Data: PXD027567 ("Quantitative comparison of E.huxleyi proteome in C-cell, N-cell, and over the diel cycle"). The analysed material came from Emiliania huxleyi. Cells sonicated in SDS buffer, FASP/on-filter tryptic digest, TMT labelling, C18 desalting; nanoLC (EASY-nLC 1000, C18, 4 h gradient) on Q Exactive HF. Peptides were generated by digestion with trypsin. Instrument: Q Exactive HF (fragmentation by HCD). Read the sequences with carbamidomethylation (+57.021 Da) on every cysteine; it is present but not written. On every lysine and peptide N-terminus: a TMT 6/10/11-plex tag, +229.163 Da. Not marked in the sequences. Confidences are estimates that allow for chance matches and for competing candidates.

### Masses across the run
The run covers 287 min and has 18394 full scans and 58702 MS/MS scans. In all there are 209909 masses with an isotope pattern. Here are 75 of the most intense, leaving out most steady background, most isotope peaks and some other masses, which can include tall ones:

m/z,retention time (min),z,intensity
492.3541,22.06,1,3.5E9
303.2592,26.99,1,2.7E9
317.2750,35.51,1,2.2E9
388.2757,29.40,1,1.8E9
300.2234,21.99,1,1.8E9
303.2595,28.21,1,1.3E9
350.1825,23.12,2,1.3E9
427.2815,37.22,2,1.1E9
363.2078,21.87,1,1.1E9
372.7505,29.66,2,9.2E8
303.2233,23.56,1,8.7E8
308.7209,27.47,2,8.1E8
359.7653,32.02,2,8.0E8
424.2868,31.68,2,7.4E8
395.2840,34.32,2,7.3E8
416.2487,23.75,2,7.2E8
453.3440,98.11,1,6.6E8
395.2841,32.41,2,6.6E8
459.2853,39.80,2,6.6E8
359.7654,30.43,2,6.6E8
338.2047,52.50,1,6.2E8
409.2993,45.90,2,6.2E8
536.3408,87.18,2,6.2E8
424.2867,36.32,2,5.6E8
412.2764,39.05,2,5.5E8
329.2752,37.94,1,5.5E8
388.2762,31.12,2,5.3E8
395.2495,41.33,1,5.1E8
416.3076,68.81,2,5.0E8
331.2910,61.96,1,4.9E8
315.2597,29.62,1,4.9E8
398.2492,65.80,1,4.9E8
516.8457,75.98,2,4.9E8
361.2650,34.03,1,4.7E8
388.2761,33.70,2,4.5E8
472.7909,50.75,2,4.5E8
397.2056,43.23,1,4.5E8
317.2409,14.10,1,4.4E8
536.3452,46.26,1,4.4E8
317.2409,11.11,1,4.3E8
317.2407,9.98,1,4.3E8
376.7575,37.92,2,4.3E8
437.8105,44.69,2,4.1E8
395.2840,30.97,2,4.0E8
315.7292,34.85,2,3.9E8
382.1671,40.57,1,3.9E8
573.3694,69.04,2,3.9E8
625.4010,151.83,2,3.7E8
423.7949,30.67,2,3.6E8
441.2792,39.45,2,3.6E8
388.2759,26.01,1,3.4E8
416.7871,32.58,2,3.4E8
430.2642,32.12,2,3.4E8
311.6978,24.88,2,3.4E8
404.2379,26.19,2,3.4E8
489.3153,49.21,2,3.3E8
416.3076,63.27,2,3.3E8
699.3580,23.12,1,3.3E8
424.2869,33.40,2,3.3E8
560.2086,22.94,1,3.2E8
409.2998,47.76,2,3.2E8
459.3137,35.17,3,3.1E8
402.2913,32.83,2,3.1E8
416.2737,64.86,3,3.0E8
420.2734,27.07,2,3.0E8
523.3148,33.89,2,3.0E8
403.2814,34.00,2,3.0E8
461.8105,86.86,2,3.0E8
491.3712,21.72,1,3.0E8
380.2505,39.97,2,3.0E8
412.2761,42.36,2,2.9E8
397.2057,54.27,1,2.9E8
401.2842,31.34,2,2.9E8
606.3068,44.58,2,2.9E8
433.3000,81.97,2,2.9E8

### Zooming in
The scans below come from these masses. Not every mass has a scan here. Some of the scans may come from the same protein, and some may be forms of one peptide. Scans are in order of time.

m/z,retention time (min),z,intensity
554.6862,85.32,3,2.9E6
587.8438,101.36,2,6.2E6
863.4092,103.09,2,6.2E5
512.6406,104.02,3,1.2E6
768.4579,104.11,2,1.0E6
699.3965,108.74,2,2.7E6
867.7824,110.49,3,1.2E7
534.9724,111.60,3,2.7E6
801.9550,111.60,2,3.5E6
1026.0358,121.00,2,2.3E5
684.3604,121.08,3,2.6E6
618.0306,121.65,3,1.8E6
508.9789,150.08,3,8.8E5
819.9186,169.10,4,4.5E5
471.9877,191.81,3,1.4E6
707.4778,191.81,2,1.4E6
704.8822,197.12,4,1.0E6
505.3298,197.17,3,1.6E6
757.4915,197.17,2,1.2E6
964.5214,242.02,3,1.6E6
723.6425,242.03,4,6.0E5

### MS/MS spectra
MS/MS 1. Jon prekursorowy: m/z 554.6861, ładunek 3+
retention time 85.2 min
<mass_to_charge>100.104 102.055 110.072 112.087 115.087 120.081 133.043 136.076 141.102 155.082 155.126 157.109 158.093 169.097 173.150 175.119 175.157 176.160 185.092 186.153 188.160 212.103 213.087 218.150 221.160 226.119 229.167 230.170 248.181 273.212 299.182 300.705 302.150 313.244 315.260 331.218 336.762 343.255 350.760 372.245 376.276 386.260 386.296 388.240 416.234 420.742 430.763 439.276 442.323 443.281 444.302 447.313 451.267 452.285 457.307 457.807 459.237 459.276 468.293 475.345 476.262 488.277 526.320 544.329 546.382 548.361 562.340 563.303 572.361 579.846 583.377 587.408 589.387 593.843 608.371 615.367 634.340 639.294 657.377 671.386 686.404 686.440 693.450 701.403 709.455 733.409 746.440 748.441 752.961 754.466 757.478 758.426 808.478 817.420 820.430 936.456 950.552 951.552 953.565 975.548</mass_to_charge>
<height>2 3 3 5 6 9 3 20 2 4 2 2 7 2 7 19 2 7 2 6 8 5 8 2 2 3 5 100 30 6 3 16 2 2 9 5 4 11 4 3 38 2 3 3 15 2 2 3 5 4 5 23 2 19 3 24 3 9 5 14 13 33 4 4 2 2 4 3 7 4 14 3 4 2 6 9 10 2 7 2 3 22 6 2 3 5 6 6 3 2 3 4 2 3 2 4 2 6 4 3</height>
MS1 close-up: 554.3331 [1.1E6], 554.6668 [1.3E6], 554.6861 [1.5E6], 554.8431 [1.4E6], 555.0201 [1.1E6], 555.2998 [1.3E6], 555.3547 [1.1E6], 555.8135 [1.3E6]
Fragment assignments:
| m/z | ion |
|---|---|
| 376.28 | y1 +K |
| 447.31 | y2 +A |
| 562.34 | y3 +D |
| 748.44 | y5 +SV |
| 343.26 | b1 +L |
| 350.76 | b2(2+) +K |
| 457.81 | b4(2+) +VD |
| 608.37 | b7(2+) +SVD |
| 544.33 | y3-18 |
| 315.26 | a1 |
| 230.17 | cleaved tag |
Peptide: LKVDSVDAK [very likely]
From: HMG box domain-containing protein (EMIHUDRAFT_220887, R1D7K8)

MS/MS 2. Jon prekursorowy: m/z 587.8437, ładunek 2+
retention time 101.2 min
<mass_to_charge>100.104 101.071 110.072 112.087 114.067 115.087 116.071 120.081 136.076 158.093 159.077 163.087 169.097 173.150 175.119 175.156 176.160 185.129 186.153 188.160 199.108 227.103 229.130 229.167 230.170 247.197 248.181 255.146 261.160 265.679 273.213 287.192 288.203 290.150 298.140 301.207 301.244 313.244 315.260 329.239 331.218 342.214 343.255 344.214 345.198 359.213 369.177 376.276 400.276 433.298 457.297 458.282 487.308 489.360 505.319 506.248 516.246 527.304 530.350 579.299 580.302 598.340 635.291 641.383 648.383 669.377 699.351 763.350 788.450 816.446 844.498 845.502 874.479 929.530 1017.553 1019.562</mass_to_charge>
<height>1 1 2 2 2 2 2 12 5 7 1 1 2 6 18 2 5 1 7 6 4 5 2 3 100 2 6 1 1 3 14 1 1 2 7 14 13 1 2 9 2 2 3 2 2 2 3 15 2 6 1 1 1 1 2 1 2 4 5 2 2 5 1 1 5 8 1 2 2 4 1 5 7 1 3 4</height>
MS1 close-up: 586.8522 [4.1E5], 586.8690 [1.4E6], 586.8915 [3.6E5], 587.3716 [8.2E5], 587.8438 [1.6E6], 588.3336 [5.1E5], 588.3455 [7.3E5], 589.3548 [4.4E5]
Fragment assignments:
| m/z | ion |
|---|---|
| 175.12 | y1 +R |
| 648.38 | y6 |
| 874.48 | y8 +PE |
| 301.21 | b1 +A |
| 527.30 | b3 +PE |
| 598.34 | b4 +A |
| 669.38 | b5 +A |
| 816.45 | b6 +F |
| 929.53 | b7 +L |
| 158.09 | y1-17 |
| 229.13 | y2-17 |
| 342.21 | y3-17 |
| 273.21 | a1 |
| 641.38 | a5 |
| 788.45 | a6 |
| 290.15 | int. AAF |
| 298.14 | int. PEA |
| 369.18 | int. PEAA |
| 516.25 | int. PEAAF |
| 112.09 | Imm-R-17 |
| 120.08 | Imm-F |
| 230.17 | cleaved tag |
Peptide: APEAAFLAR [near certain]
From: Coatomer subunit beta' (COPB2-1, R1ES53)

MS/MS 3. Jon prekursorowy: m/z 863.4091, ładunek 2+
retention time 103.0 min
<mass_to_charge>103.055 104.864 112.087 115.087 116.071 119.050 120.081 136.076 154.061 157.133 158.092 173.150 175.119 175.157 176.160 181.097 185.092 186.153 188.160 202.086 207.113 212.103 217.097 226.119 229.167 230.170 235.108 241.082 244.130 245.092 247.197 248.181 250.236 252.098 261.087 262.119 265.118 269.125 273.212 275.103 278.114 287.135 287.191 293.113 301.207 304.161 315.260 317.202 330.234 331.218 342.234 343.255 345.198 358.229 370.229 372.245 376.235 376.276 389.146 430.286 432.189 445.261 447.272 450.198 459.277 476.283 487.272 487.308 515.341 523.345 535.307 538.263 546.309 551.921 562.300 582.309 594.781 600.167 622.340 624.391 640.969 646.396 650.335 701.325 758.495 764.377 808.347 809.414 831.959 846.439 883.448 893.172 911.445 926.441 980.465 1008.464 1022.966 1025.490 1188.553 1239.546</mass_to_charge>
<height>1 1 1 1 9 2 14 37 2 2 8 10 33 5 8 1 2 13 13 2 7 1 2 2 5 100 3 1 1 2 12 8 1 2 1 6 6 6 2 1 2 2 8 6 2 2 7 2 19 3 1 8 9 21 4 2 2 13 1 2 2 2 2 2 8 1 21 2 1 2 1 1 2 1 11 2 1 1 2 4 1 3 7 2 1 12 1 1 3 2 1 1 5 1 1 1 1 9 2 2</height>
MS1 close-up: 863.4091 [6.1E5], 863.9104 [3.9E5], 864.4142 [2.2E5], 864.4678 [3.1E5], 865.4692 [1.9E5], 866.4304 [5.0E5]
Fragment assignments:
| m/z | ion |
|---|---|
| 175.12 | y1 +R |
| 304.16 | y2 +E |
| 538.26 | y4 +AY |
| 701.33 | y5 +Y |
| 1239.55 | y9 |
| 358.23 | b1 +Q |
| 487.27 | b2 +E |
| 650.34 | b3 +Y |
| 764.38 | b4 +N |
| 911.45 | b5 +F |
| 1025.49 | b6 +N |
| 1188.55 | b7 +Y |
| 158.09 | y1-17 |
| 287.14 | y2-17 |
| 450.20 | y3-17 |
| 1008.46 | b6-17 |
| 330.23 | a1 |
| 459.28 | a2 |
| 622.34 | a3 |
| 883.45 | a5 |
| 112.09 | Imm-R-17 |
| 120.08 | Imm-F |
| 136.08 | Imm-Y |
| 230.17 | cleaved tag |
Peptide: QEYNFNYAYER [near certain]
From: Coatomer subunit beta' (COPB2-1, R1ES53)

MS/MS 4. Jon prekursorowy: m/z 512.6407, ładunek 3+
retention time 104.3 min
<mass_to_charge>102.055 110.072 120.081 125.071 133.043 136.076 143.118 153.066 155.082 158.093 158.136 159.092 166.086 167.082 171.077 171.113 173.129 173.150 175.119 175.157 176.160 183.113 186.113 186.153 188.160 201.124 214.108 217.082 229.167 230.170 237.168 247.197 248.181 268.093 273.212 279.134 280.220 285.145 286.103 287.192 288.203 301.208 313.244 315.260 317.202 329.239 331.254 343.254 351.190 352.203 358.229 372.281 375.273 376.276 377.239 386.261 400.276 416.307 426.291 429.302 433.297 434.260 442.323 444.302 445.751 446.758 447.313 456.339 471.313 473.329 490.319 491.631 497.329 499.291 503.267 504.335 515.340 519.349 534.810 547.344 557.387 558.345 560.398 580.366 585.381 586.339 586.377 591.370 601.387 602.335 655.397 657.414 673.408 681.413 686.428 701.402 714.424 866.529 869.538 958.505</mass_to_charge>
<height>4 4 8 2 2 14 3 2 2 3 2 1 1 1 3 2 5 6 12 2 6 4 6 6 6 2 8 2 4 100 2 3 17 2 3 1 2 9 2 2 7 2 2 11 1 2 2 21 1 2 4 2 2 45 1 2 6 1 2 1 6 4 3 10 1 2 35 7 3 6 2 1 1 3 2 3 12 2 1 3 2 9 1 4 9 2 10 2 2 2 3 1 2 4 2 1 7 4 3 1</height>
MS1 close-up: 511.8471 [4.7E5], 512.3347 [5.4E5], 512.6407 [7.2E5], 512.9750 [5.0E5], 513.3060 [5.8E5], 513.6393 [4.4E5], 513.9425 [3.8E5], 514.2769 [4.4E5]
Fragment assignments:
| m/z | ion |
|---|---|
| 376.28 | y1 +K |
| 447.31 | y2 +A |
| 560.40 | y3 +L |
| 343.25 | b1 +L |
| 444.30 | b2 +T |
| 515.34 | b3 +A |
| 586.38 | b4 +A |
| 673.41 | b5 +S |
| 429.30 | y2-18 |
| 426.29 | b2-18 |
| 497.33 | b3-18 |
| 655.40 | b5-18 |
| 958.51 | b8-18 |
| 315.26 | a1 |
| 416.31 | a2 |
| 230.17 | cleaved tag |
Peptide: LTAASTDSLAK [near certain]
From: HMG box domain-containing protein (EMIHUDRAFT_220887, R1D7K8)

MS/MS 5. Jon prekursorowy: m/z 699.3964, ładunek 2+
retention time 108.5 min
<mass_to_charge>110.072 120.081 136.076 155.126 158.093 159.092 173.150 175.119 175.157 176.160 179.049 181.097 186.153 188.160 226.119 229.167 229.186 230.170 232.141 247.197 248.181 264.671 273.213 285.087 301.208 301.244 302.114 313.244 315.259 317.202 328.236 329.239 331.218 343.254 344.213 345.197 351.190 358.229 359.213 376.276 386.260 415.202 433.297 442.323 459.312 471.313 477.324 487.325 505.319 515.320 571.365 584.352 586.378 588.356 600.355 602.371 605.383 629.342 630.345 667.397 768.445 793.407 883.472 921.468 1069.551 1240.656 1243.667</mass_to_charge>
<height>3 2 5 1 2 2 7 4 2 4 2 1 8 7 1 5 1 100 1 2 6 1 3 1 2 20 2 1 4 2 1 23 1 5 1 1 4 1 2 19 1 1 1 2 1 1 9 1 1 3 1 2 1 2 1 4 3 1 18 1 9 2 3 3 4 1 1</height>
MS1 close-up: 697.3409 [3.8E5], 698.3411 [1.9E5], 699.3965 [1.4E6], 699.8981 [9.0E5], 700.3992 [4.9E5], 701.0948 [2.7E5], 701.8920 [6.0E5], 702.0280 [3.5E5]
Fragment assignments:
| m/z | ion |
|---|---|
| 376.28 | y1 +K |
| 477.32 | y2 +T |
| 605.38 | y3 +Q |
| 768.45 | y4 +Y |
| 883.47 | y5 +D |
| 1069.55 | y6 +W |
| 329.24 | b1 +V |
| 515.32 | b2 +W |
| 630.35 | b3 +D |
| 793.41 | b4 +Y |
| 921.47 | b5 +Q |
| 459.31 | y2-18 |
| 588.36 | y3-17 |
| 301.24 | a1 |
| 487.33 | a2 |
| 136.08 | Imm-Y |
| 159.09 | Imm-W |
| 230.17 | cleaved tag |
Peptide: VWDYQTK [near certain]
From: Coatomer subunit beta' (COPB2-1, R1ES53)

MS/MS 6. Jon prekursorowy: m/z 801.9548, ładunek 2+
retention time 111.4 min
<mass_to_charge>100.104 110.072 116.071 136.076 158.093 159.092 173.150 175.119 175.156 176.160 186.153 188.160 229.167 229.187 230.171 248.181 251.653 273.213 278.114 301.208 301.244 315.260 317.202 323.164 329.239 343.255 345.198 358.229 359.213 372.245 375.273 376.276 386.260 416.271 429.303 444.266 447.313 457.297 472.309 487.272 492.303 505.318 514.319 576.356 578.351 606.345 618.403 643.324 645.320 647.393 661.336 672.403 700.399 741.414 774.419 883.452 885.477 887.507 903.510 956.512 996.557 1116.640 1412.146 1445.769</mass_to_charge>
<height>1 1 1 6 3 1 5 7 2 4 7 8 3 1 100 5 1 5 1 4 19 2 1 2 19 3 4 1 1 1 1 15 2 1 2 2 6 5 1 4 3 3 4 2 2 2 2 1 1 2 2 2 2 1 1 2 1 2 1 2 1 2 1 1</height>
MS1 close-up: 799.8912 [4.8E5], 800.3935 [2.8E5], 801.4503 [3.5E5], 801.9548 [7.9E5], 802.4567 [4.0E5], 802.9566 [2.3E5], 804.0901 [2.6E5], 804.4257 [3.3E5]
Fragment assignments:
| m/z | ion |
|---|---|
| 376.28 | y1 +K |
| 505.32 | y2 +E |
| 618.40 | y3 +L |
| 996.56 | y6 +YNT |
| 329.24 | b1 +V |
| 492.30 | b2 +Y |
| 606.35 | b3 +N |
| 883.45 | b5 +YN |
| 301.24 | a1 |
| 578.35 | a3 |
| 136.08 | Imm-Y |
| 230.17 | cleaved tag |
Peptide: VYNYNTLEK selected as M+1 [near certain]
From: Coatomer subunit beta' (COPB2-1, R1ES53)

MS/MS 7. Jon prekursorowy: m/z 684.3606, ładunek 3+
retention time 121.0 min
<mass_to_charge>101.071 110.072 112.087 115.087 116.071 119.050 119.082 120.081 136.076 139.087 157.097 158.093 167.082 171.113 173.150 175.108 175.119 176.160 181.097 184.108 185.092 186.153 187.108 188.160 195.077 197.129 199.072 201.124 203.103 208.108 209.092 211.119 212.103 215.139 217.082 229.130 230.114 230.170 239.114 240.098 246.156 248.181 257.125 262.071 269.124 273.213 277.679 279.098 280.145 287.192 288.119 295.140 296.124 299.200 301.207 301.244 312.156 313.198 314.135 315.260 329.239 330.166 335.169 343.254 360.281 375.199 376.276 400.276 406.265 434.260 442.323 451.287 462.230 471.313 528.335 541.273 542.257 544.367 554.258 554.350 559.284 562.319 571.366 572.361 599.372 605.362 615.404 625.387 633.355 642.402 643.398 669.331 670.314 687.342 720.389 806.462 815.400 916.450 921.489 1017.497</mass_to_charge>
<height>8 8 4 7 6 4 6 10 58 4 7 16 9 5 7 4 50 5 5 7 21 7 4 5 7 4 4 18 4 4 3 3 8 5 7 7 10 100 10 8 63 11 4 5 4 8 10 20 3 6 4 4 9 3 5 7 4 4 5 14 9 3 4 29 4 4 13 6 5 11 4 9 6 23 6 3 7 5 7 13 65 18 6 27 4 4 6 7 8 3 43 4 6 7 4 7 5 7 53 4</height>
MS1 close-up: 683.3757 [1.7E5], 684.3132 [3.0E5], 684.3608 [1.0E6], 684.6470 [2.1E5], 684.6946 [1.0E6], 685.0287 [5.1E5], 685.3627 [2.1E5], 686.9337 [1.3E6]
Fragment assignments:
| m/z | ion |
|---|---|
| 175.12 | y1 +R |
| 246.16 | y2 +A |
| 375.20 | y3 +E |
| 462.23 | y4 +S |
| 559.28 | y5 +P |
| 280.15 | y5(2+) |
| 687.34 | y6 +Q |
| 815.40 | y7 +Q |
| 916.45 | y8 +T |
| 1017.50 | y9 +T |
| 343.25 | b1 +L |
| 471.31 | b2 +Q |
| 572.36 | b3 +T |
| 643.40 | b4 +A |
| 806.46 | b5 +Y |
| 921.49 | b6 +D |
| 158.09 | y1-17 |
| 229.13 | y2-17 |
| 541.27 | y5-18 |
| 542.26 | y5-17 |
| 669.33 | y6-18 |
| 670.31 | y6-17 |
| 335.17 | y6-18(2+) |
| 554.35 | b3-18 |
| 625.39 | b4-18 |
| 315.26 | a1 |
| 544.37 | a3 |
| 615.40 | a4 |
| 157.10 | int. PS-28 |
| 167.08 | int. PS-18 |
| 175.11 | int. TT-28 |
| 185.09 | int. PS |
| 197.13 | int. IT-18 |
| 199.07 | int. SE-18 |
| 203.10 | int. TT |
| 212.10 | int. QT-18 |
| 215.14 | int. IT |
| 217.08 | int. SE |
| 230.11 | int. QT |
| 257.13 | int. QQ |
| 279.10 | int. YD |
| 288.12 | int. SEA |
| 296.12 | int. PSE-18 |
| 312.16 | int. DIT-18 |
| 314.14 | int. PSE |
| 330.17 | int. DIT |
| 101.07 | Imm-Q |
| 112.09 | Imm-R-17 |
| 136.08 | Imm-Y |
| 230.17 | cleaved tag |
Peptide: LQTAYDITTQQPSEAR [near certain]
From: Coatomer subunit beta' (COPB2-1, R1ES53)
Likely interfering peptide: GFQASPTDSDFDSYER (3+), giving b2 434.26, y4 554.26, b3 562.32, b4 633.36, b5 720.39

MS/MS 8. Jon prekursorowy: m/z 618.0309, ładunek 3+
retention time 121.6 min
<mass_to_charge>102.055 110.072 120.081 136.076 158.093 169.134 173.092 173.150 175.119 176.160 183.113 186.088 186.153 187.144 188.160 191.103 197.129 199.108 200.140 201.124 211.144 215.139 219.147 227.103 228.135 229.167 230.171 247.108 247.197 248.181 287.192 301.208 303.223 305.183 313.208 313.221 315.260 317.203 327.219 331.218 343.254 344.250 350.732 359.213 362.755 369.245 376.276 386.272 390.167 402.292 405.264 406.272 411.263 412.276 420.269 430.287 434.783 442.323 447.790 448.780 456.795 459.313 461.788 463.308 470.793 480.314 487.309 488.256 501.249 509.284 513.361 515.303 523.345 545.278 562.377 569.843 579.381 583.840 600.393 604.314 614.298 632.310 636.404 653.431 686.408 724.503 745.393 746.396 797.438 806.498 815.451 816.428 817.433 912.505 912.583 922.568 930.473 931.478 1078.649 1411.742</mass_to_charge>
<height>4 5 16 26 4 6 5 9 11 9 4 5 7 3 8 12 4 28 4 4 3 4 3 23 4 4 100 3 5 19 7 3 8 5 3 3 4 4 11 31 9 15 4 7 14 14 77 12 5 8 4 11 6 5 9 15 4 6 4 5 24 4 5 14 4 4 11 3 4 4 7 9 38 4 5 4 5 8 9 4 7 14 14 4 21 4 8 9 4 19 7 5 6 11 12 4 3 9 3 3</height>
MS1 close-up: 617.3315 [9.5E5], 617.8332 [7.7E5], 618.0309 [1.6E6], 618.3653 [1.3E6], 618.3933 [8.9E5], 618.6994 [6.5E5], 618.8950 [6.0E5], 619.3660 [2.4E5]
Fragment assignments:
| m/z | ion |
|---|---|
| 376.28 | y1 +K |
| 523.35 | y2 +F |
| 686.41 | y3 +Y |
| 815.45 | y4 +E |
| 912.51 | y5 +P |
| 386.27 | b1 +R |
| 653.43 | b4 +PLG |
| 327.22 | b4(2+) |
| 420.27 | b6(2+) +VS |
| 470.79 | b7(2+) +T |
| 583.84 | b9(2+) +PE |
| 797.44 | y4-18 |
| 579.38 | b3-17 |
| 636.40 | b4-17 |
| 411.26 | b6-18(2+) |
| 922.57 | b7-18 |
| 461.79 | b7-18(2+) |
| 390.17 | int. PEY |
| 102.06 | Imm-E |
| 120.08 | Imm-F |
| 136.08 | Imm-Y |
| 230.17 | cleaved tag |
Peptide: RPLGVSTPEYFK [near certain]
From: HMG box domain-containing protein (EMIHUDRAFT_220887, R1D7K8)

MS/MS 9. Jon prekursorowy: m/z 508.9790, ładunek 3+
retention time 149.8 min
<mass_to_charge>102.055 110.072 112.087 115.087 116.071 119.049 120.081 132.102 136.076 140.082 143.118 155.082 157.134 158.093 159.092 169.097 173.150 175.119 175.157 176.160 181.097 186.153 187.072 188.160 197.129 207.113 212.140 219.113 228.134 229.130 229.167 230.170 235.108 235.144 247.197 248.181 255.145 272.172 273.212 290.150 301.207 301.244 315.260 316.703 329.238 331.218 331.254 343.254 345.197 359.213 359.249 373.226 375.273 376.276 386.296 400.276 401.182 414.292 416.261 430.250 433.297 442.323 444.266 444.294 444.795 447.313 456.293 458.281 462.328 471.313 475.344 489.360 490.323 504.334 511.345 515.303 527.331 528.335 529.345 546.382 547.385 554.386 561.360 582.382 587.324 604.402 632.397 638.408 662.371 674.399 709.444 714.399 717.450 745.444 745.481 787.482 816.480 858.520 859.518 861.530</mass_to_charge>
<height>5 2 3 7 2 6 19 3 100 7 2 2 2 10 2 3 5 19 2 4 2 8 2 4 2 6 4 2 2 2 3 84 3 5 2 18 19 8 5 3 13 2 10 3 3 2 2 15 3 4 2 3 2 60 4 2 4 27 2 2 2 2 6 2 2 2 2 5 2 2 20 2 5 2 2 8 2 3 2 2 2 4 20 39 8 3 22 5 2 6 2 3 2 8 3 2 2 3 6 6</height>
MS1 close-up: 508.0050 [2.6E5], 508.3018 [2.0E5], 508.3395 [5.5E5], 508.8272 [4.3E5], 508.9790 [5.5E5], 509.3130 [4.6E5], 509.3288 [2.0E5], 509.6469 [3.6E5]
Fragment assignments:
| m/z | ion |
|---|---|
| 376.28 | y1 +K |
| 475.34 | y2 +V |
| 638.41 | y3 +Y |
| 709.44 | y4 +A |
| 301.21 | b1 +A |
| 414.29 | b2 +I |
| 511.35 | b3 +P |
| 582.38 | b4 +A |
| 745.44 | b5 +Y |
| 816.48 | b6 +A |
| 359.25 | y1-17 |
| 273.21 | a1 |
| 386.30 | a2 |
| 554.39 | a4 |
| 717.45 | a5 |
| 136.08 | Imm-Y |
| 230.17 | cleaved tag |
Peptide: AIPAYAAYVK [near certain]
From: HMG box domain-containing protein (EMIHUDRAFT_220887, R1D7K8)

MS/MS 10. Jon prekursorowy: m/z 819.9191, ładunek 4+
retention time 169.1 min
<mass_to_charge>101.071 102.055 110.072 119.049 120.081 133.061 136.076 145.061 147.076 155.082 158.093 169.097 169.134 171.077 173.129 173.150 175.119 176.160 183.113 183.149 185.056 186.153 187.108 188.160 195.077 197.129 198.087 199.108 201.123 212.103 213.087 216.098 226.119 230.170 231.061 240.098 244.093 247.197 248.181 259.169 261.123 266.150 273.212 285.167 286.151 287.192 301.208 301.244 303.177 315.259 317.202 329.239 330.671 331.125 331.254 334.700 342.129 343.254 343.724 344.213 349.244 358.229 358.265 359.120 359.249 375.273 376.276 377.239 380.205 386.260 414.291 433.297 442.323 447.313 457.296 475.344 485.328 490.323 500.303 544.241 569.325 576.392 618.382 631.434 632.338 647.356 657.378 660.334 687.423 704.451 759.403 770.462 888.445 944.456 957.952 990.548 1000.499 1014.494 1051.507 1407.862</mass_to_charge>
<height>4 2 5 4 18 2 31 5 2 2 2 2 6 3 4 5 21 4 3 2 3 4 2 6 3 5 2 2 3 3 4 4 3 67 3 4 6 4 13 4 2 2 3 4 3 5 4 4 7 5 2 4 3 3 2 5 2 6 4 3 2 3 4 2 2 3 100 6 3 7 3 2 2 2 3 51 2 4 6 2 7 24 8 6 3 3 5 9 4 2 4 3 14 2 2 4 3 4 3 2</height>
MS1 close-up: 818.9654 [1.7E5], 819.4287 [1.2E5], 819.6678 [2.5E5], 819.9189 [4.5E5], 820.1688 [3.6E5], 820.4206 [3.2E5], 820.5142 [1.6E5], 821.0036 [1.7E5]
Fragment assignments:
| m/z | ion |
|---|---|
| 376.28 | y1 +K |
| 475.34 | y2 +V |
| 576.39 | y3 +T |
| 704.45 | y4 +Q |
| 287.19 | b1 +G |
| 386.26 | b2 +V |
| 500.30 | b3 +N |
| 660.33 | b4 +C |
| 759.40 | b5 +V |
| 888.45 | b6 +E |
| 1051.51 | b7 +Y |
| 957.95 | b15(2+) |
| 1014.49 | b16(2+) +L |
| 359.25 | y1-17 |
| 687.42 | y4-17 |
| 343.72 | y4-18(2+) |
| 344.21 | y4-17(2+) |
| 358.27 | a2 |
| 632.34 | a4 |
| 145.06 | int. SG |
| 169.10 | int. VS-18 |
| 173.13 | int. TV-28 |
| 183.11 | int. TV-18 |
| 187.11 | int. VS |
| 198.09 | int. SGA-18 |
| 201.12 | int. TV |
| 216.10 | int. SGA |
| 231.06 | int. DD |
| 244.09 | int. DQ |
| 261.12 | int. PY |
| 331.13 | int. SGAD |
| 359.12 | int. DDQ |
| 101.07 | Imm-Q |
| 102.06 | Imm-E |
| 120.08 | Imm-F |
| 136.08 | Imm-Y |
| 230.17 | cleaved tag |
Peptide: GVNCVEYFAGGDRPYLVSGADDQTVK selected as M+1 [near certain]
From: Coatomer subunit beta' (COPB2-1, R1ES53)

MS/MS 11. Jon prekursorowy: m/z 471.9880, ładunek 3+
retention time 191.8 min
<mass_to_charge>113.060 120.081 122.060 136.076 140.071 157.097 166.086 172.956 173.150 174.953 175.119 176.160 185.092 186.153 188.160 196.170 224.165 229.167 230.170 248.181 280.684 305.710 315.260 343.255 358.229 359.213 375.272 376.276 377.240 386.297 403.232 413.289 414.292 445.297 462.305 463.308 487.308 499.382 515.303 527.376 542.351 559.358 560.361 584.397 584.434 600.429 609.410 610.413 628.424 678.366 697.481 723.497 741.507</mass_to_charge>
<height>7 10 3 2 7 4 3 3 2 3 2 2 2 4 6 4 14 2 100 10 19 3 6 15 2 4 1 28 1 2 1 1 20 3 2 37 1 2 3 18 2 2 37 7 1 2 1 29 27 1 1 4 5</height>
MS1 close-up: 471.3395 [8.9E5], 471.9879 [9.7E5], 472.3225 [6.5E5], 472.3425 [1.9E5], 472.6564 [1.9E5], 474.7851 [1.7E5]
Fragment assignments:
| m/z | ion |
|---|---|
| 376.28 | y1 +K |
| 463.31 | y2 +S |
| 560.36 | y3 +P |
| 280.68 | y3(2+) |
| 343.26 | b1 +I |
| 414.29 | b2 +A |
| 527.38 | b3 +L |
| 628.42 | b4 +T |
| 741.51 | b5 +L |
| 445.30 | y2-18 |
| 542.35 | y3-18 |
| 610.41 | b4-18 |
| 723.50 | b5-18 |
| 315.26 | a1 |
| 386.30 | a2 |
| 499.38 | a3 |
| 600.43 | a4 |
| 157.10 | int. PS-28 |
| 185.09 | int. PS |
| 230.17 | cleaved tag |
Peptide: IALTLLPSK [near certain]
From: HMG box domain-containing protein (EMIHUDRAFT_220887, R1D7K8)

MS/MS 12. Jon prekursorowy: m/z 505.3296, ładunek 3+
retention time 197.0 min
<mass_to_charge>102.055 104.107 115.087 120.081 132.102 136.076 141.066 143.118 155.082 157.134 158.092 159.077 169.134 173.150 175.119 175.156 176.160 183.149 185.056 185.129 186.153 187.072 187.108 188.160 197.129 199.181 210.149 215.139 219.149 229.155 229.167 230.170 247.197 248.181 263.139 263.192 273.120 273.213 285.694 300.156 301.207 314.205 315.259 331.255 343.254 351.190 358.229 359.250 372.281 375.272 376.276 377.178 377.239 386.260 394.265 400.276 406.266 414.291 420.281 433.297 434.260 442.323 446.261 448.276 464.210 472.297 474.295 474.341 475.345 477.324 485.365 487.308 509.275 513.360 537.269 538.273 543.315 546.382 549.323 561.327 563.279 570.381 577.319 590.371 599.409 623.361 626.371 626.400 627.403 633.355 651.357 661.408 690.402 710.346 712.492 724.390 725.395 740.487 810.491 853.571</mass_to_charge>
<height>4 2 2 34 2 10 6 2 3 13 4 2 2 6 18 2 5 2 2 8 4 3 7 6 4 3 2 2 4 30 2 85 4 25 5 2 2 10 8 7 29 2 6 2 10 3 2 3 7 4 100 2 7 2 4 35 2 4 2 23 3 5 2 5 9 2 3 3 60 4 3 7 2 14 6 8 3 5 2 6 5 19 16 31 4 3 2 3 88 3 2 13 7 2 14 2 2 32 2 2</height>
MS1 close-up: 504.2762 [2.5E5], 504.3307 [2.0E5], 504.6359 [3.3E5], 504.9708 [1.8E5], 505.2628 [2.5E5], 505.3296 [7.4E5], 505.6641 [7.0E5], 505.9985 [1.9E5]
Fragment assignments:
| m/z | ion |
|---|---|
| 376.28 | y1 +K |
| 475.35 | y2 +V |
| 590.37 | y3 +D |
| 661.41 | y4 +A |
| 301.21 | b1 +A |
| 400.28 | b2 +V |
| 513.36 | b3 +I |
| 570.38 | b4 +G |
| 627.40 | b5 +G |
| 740.49 | b6 +L |
| 853.57 | b7 +L |
| 359.25 | y1-17 |
| 273.21 | a1 |
| 372.28 | a2 |
| 485.37 | a3 |
| 599.41 | a5 |
| 712.49 | a6 |
| 157.13 | int. LA-28 |
| 159.08 | int. AD-28 |
| 185.13 | int. LA |
| 187.07 | int. AD |
| 300.16 | int. LAD |
| 230.17 | cleaved tag |
Peptide: AVIGGLLADVK [near certain]
From: HMG box domain-containing protein (EMIHUDRAFT_220887, R1D7K8)

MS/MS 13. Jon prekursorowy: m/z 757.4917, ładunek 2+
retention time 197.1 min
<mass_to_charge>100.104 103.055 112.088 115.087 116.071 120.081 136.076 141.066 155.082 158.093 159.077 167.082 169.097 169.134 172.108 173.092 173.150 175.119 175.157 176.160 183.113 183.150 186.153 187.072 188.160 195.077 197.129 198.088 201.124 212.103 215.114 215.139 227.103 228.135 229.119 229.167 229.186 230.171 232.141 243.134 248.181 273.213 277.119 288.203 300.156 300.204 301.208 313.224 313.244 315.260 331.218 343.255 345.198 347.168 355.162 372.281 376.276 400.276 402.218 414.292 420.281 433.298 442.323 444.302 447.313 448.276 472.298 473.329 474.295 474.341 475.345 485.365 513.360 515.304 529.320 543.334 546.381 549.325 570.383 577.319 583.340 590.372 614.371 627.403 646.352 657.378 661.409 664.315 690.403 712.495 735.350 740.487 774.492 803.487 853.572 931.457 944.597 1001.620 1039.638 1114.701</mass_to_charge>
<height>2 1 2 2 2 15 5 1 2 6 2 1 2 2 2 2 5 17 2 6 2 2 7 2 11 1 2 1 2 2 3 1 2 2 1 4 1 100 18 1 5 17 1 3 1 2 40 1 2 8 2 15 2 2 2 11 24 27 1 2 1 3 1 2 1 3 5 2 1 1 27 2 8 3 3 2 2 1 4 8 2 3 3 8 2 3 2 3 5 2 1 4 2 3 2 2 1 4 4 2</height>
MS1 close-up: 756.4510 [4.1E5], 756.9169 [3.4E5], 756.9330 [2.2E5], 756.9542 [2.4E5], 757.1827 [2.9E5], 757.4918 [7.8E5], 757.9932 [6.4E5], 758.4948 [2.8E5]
Same neutral mass as scan 12, in a different charge state and at about the same time. Shared peaks include scan 12's b4, b5, b6, b7, y1, y2, y3 and y4.
Fragment assignments:
| m/z | ion |
|---|---|
| 376.28 | y1 +K |
| 475.35 | y2 +V |
| 590.37 | y3 +D |
| 661.41 | y4 +A |
| 774.49 | y5 +L |
| 944.60 | y7 +GL |
| 1001.62 | y8 +G |
| 1114.70 | y9 +I |
| 301.21 | b1 +A |
| 400.28 | b2 +V |
| 513.36 | b3 +I |
| 570.38 | b4 +G |
| 627.40 | b5 +G |
| 740.49 | b6 +L |
| 853.57 | b7 +L |
| 1039.64 | b9 +AD |
| 273.21 | a1 |
| 372.28 | a2 |
| 485.37 | a3 |
| 712.50 | a6 |
| 228.14 | int. IGG |
| 300.16 | int. LAD |
| 230.17 | cleaved tag |
Peptide: AVIGGLLADVK [near certain]
From: HMG box domain-containing protein (EMIHUDRAFT_220887, R1D7K8)

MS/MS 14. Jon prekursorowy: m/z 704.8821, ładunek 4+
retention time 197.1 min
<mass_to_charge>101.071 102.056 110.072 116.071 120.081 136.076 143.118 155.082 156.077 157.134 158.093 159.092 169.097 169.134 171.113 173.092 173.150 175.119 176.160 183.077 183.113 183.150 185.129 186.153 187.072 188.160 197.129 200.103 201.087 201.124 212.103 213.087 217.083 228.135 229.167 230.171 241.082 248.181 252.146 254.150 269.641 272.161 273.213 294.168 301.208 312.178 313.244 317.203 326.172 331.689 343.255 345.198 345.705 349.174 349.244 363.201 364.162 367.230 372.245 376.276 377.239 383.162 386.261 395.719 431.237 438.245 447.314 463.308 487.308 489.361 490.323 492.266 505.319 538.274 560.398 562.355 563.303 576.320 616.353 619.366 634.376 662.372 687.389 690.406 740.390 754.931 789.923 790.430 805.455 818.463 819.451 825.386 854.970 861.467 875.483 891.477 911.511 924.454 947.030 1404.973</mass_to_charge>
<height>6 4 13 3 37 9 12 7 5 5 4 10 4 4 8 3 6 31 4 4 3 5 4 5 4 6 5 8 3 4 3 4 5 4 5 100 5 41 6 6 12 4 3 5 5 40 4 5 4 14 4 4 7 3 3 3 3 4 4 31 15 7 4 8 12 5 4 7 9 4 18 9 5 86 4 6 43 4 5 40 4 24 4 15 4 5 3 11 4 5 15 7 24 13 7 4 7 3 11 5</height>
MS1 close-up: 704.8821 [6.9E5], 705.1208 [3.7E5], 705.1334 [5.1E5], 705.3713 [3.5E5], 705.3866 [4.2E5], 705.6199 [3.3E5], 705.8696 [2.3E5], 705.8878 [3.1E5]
Fragment assignments:
| m/z | ion |
|---|---|
| 175.12 | y1 +R |
| 312.18 | y2 +H |
| 538.27 | y4 +PE |
| 269.64 | y4(2+) |
| 825.39 | y7 +ATD |
| 924.45 | y8 +V |
| 377.24 | b1 +F |
| 490.32 | b2 +L |
| 619.37 | b3 +E |
| 690.41 | b4 +A |
| 818.46 | b5 +Q |
| 875.48 | b6 +G |
| 754.93 | b9(2+) +FKE |
| 819.45 | b10(2+) +E |
| 854.97 | b11(2+) +A |
| 911.51 | b12(2+) +L |
| 947.03 | b13(2+) +A |
| 158.09 | y1-17 |
| 294.17 | y2-18 |
| 349.24 | a1 |
| 254.15 | int. VAT-18 |
| 272.16 | int. VAT |
| 364.16 | int. PEH |
| 562.36 | int. GFK |
| 616.35 | int. KEE |
| 634.38 | int. FKE |
| 687.39 | int. KEEA |
| 101.07 | Imm-Q |
| 102.06 | Imm-E |
| 110.07 | Imm-H |
| 120.08 | Imm-F |
| 230.17 | cleaved tag |
Peptide: FLEAQGFKEEALAVATDPEHR [near certain]
From: Coatomer subunit beta' (COPB2-1, R1ES53)

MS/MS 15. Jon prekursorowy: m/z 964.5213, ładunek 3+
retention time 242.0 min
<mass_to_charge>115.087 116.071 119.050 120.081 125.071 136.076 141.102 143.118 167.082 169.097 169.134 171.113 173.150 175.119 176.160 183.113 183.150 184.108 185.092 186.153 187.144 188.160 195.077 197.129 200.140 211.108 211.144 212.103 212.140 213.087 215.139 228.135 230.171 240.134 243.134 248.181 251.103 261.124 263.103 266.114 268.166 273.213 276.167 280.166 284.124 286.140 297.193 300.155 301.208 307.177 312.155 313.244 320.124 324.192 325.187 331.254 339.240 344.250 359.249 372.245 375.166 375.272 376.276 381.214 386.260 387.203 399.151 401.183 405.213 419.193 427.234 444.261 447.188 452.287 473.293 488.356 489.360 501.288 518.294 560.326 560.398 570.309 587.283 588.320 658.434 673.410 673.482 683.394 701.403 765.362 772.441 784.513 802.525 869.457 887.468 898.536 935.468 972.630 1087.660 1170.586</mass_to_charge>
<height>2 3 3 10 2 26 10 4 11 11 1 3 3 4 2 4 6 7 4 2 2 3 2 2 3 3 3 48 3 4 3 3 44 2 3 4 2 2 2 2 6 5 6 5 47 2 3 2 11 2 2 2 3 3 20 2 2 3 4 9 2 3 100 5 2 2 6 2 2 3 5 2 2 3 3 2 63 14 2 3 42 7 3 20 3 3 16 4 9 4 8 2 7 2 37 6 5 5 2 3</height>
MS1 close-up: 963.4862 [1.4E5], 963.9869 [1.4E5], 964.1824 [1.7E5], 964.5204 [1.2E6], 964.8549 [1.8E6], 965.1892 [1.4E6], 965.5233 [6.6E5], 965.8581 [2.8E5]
Fragment assignments:
| m/z | ion |
|---|---|
| 376.28 | y1 +K |
| 489.36 | y2 +L |
| 560.40 | y3 +A |
| 673.48 | y4 +L |
| 802.53 | y5 +E |
| 972.63 | y7 +GL |
| 1087.66 | y8 +D |
| 301.21 | b1 +A |
| 372.25 | b2 +A |
| 501.29 | b3 +E |
| 588.32 | b4 +S |
| 701.40 | b5 +I |
| 772.44 | b6 +A |
| 887.47 | b7 +D |
| 1170.59 | b10 +PAD |
| 359.25 | y1-17 |
| 784.51 | y5-18 |
| 570.31 | b4-18 |
| 683.39 | b5-18 |
| 869.46 | b7-18 |
| 273.21 | a1 |
| 344.25 | a2 |
| 473.29 | a3 |
| 560.33 | a4 |
| 673.41 | a5 |
| 141.10 | int. PA-28 |
| 143.12 | int. GL-28 |
| 169.10 | int. PA |
| 171.11 | int. GL |
| 184.11 | int. PN-28 |
| 185.09 | int. DP-28 |
| 200.14 | int. NL-28 |
| 212.10 | int. PN |
| 213.09 | int. DP |
| 215.14 | int. LE-28 |
| 228.14 | int. NL |
| 243.13 | int. LE |
| 261.12 | int. YP |
| 263.10 | int. FD |
| 284.12 | int. ADP |
| 286.14 | int. DGL |
| 300.16 | int. IAD |
| 320.12 | int. FDG |
| 325.19 | int. PNL |
| 375.17 | int. YPN |
| 399.15 | int. DPAD |
| 447.19 | int. PADY |
| 587.28 | int. PNLFD |
| 120.08 | Imm-F |
| 136.08 | Imm-Y |
| 230.17 | cleaved tag |
Peptide: AAESIADPADYPNLFDGLELALK [near certain]
From: Coatomer subunit beta' (COPB2-1, R1ES53)

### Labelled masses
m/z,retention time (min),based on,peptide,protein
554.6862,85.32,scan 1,LKVDSVDAK,HMG box domain-containing protein (R1D7K8)
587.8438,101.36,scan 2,APEAAFLAR,COPB2-1
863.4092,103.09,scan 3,QEYNFNYAYER,COPB2-1
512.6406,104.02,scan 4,LTAASTDSLAK,HMG box domain-containing protein (R1D7K8)
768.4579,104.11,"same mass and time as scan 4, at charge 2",LTAASTDSLAK,HMG box domain-containing protein (R1D7K8)
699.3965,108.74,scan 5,VWDYQTK,COPB2-1
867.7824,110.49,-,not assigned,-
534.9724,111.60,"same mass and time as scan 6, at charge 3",VYNYNTLEK selected as M+1,COPB2-1
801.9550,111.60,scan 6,VYNYNTLEK selected as M+1,COPB2-1
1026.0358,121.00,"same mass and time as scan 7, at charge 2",LQTAYDITTQQPSEAR,COPB2-1
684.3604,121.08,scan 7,LQTAYDITTQQPSEAR,COPB2-1
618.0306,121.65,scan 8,RPLGVSTPEYFK,HMG box domain-containing protein (R1D7K8)
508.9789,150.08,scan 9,AIPAYAAYVK,HMG box domain-containing protein (R1D7K8)
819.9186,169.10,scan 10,GVNCVEYFAGGDRPYLVSGADDQTVK selected as M+1,COPB2-1
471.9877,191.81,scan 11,IALTLLPSK,HMG box domain-containing protein (R1D7K8)
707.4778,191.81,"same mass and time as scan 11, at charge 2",IALTLLPSK,HMG box domain-containing protein (R1D7K8)
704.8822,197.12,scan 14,FLEAQGFKEEALAVATDPEHR,COPB2-1
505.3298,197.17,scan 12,AVIGGLLADVK,HMG box domain-containing protein (R1D7K8)
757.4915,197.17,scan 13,AVIGGLLADVK,HMG box domain-containing protein (R1D7K8)
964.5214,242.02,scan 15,AAESIADPADYPNLFDGLELALK,COPB2-1
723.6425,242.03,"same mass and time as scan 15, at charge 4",AAESIADPADYPNLFDGLELALK,COPB2-1

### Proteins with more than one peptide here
- Scans 1, 4, 8, 9, 11, 12 and 13: 6 peptides of HMG box domain-containing protein (EMIHUDRAFT_220887, R1D7K8). These scans cover residues 50-59, 65-76, 112-122, 127-137, 157-165 and 168-176 of its 179 residues.
- Scans 2, 3, 5, 6, 7, 10, 14 and 15: 8 peptides of Coatomer subunit beta' (COPB2-1, R1ES53). These scans cover residues 84-92, 188-220, 264-274, 625-645, 655-670, 752-760 and 785-807 of its 983 residues.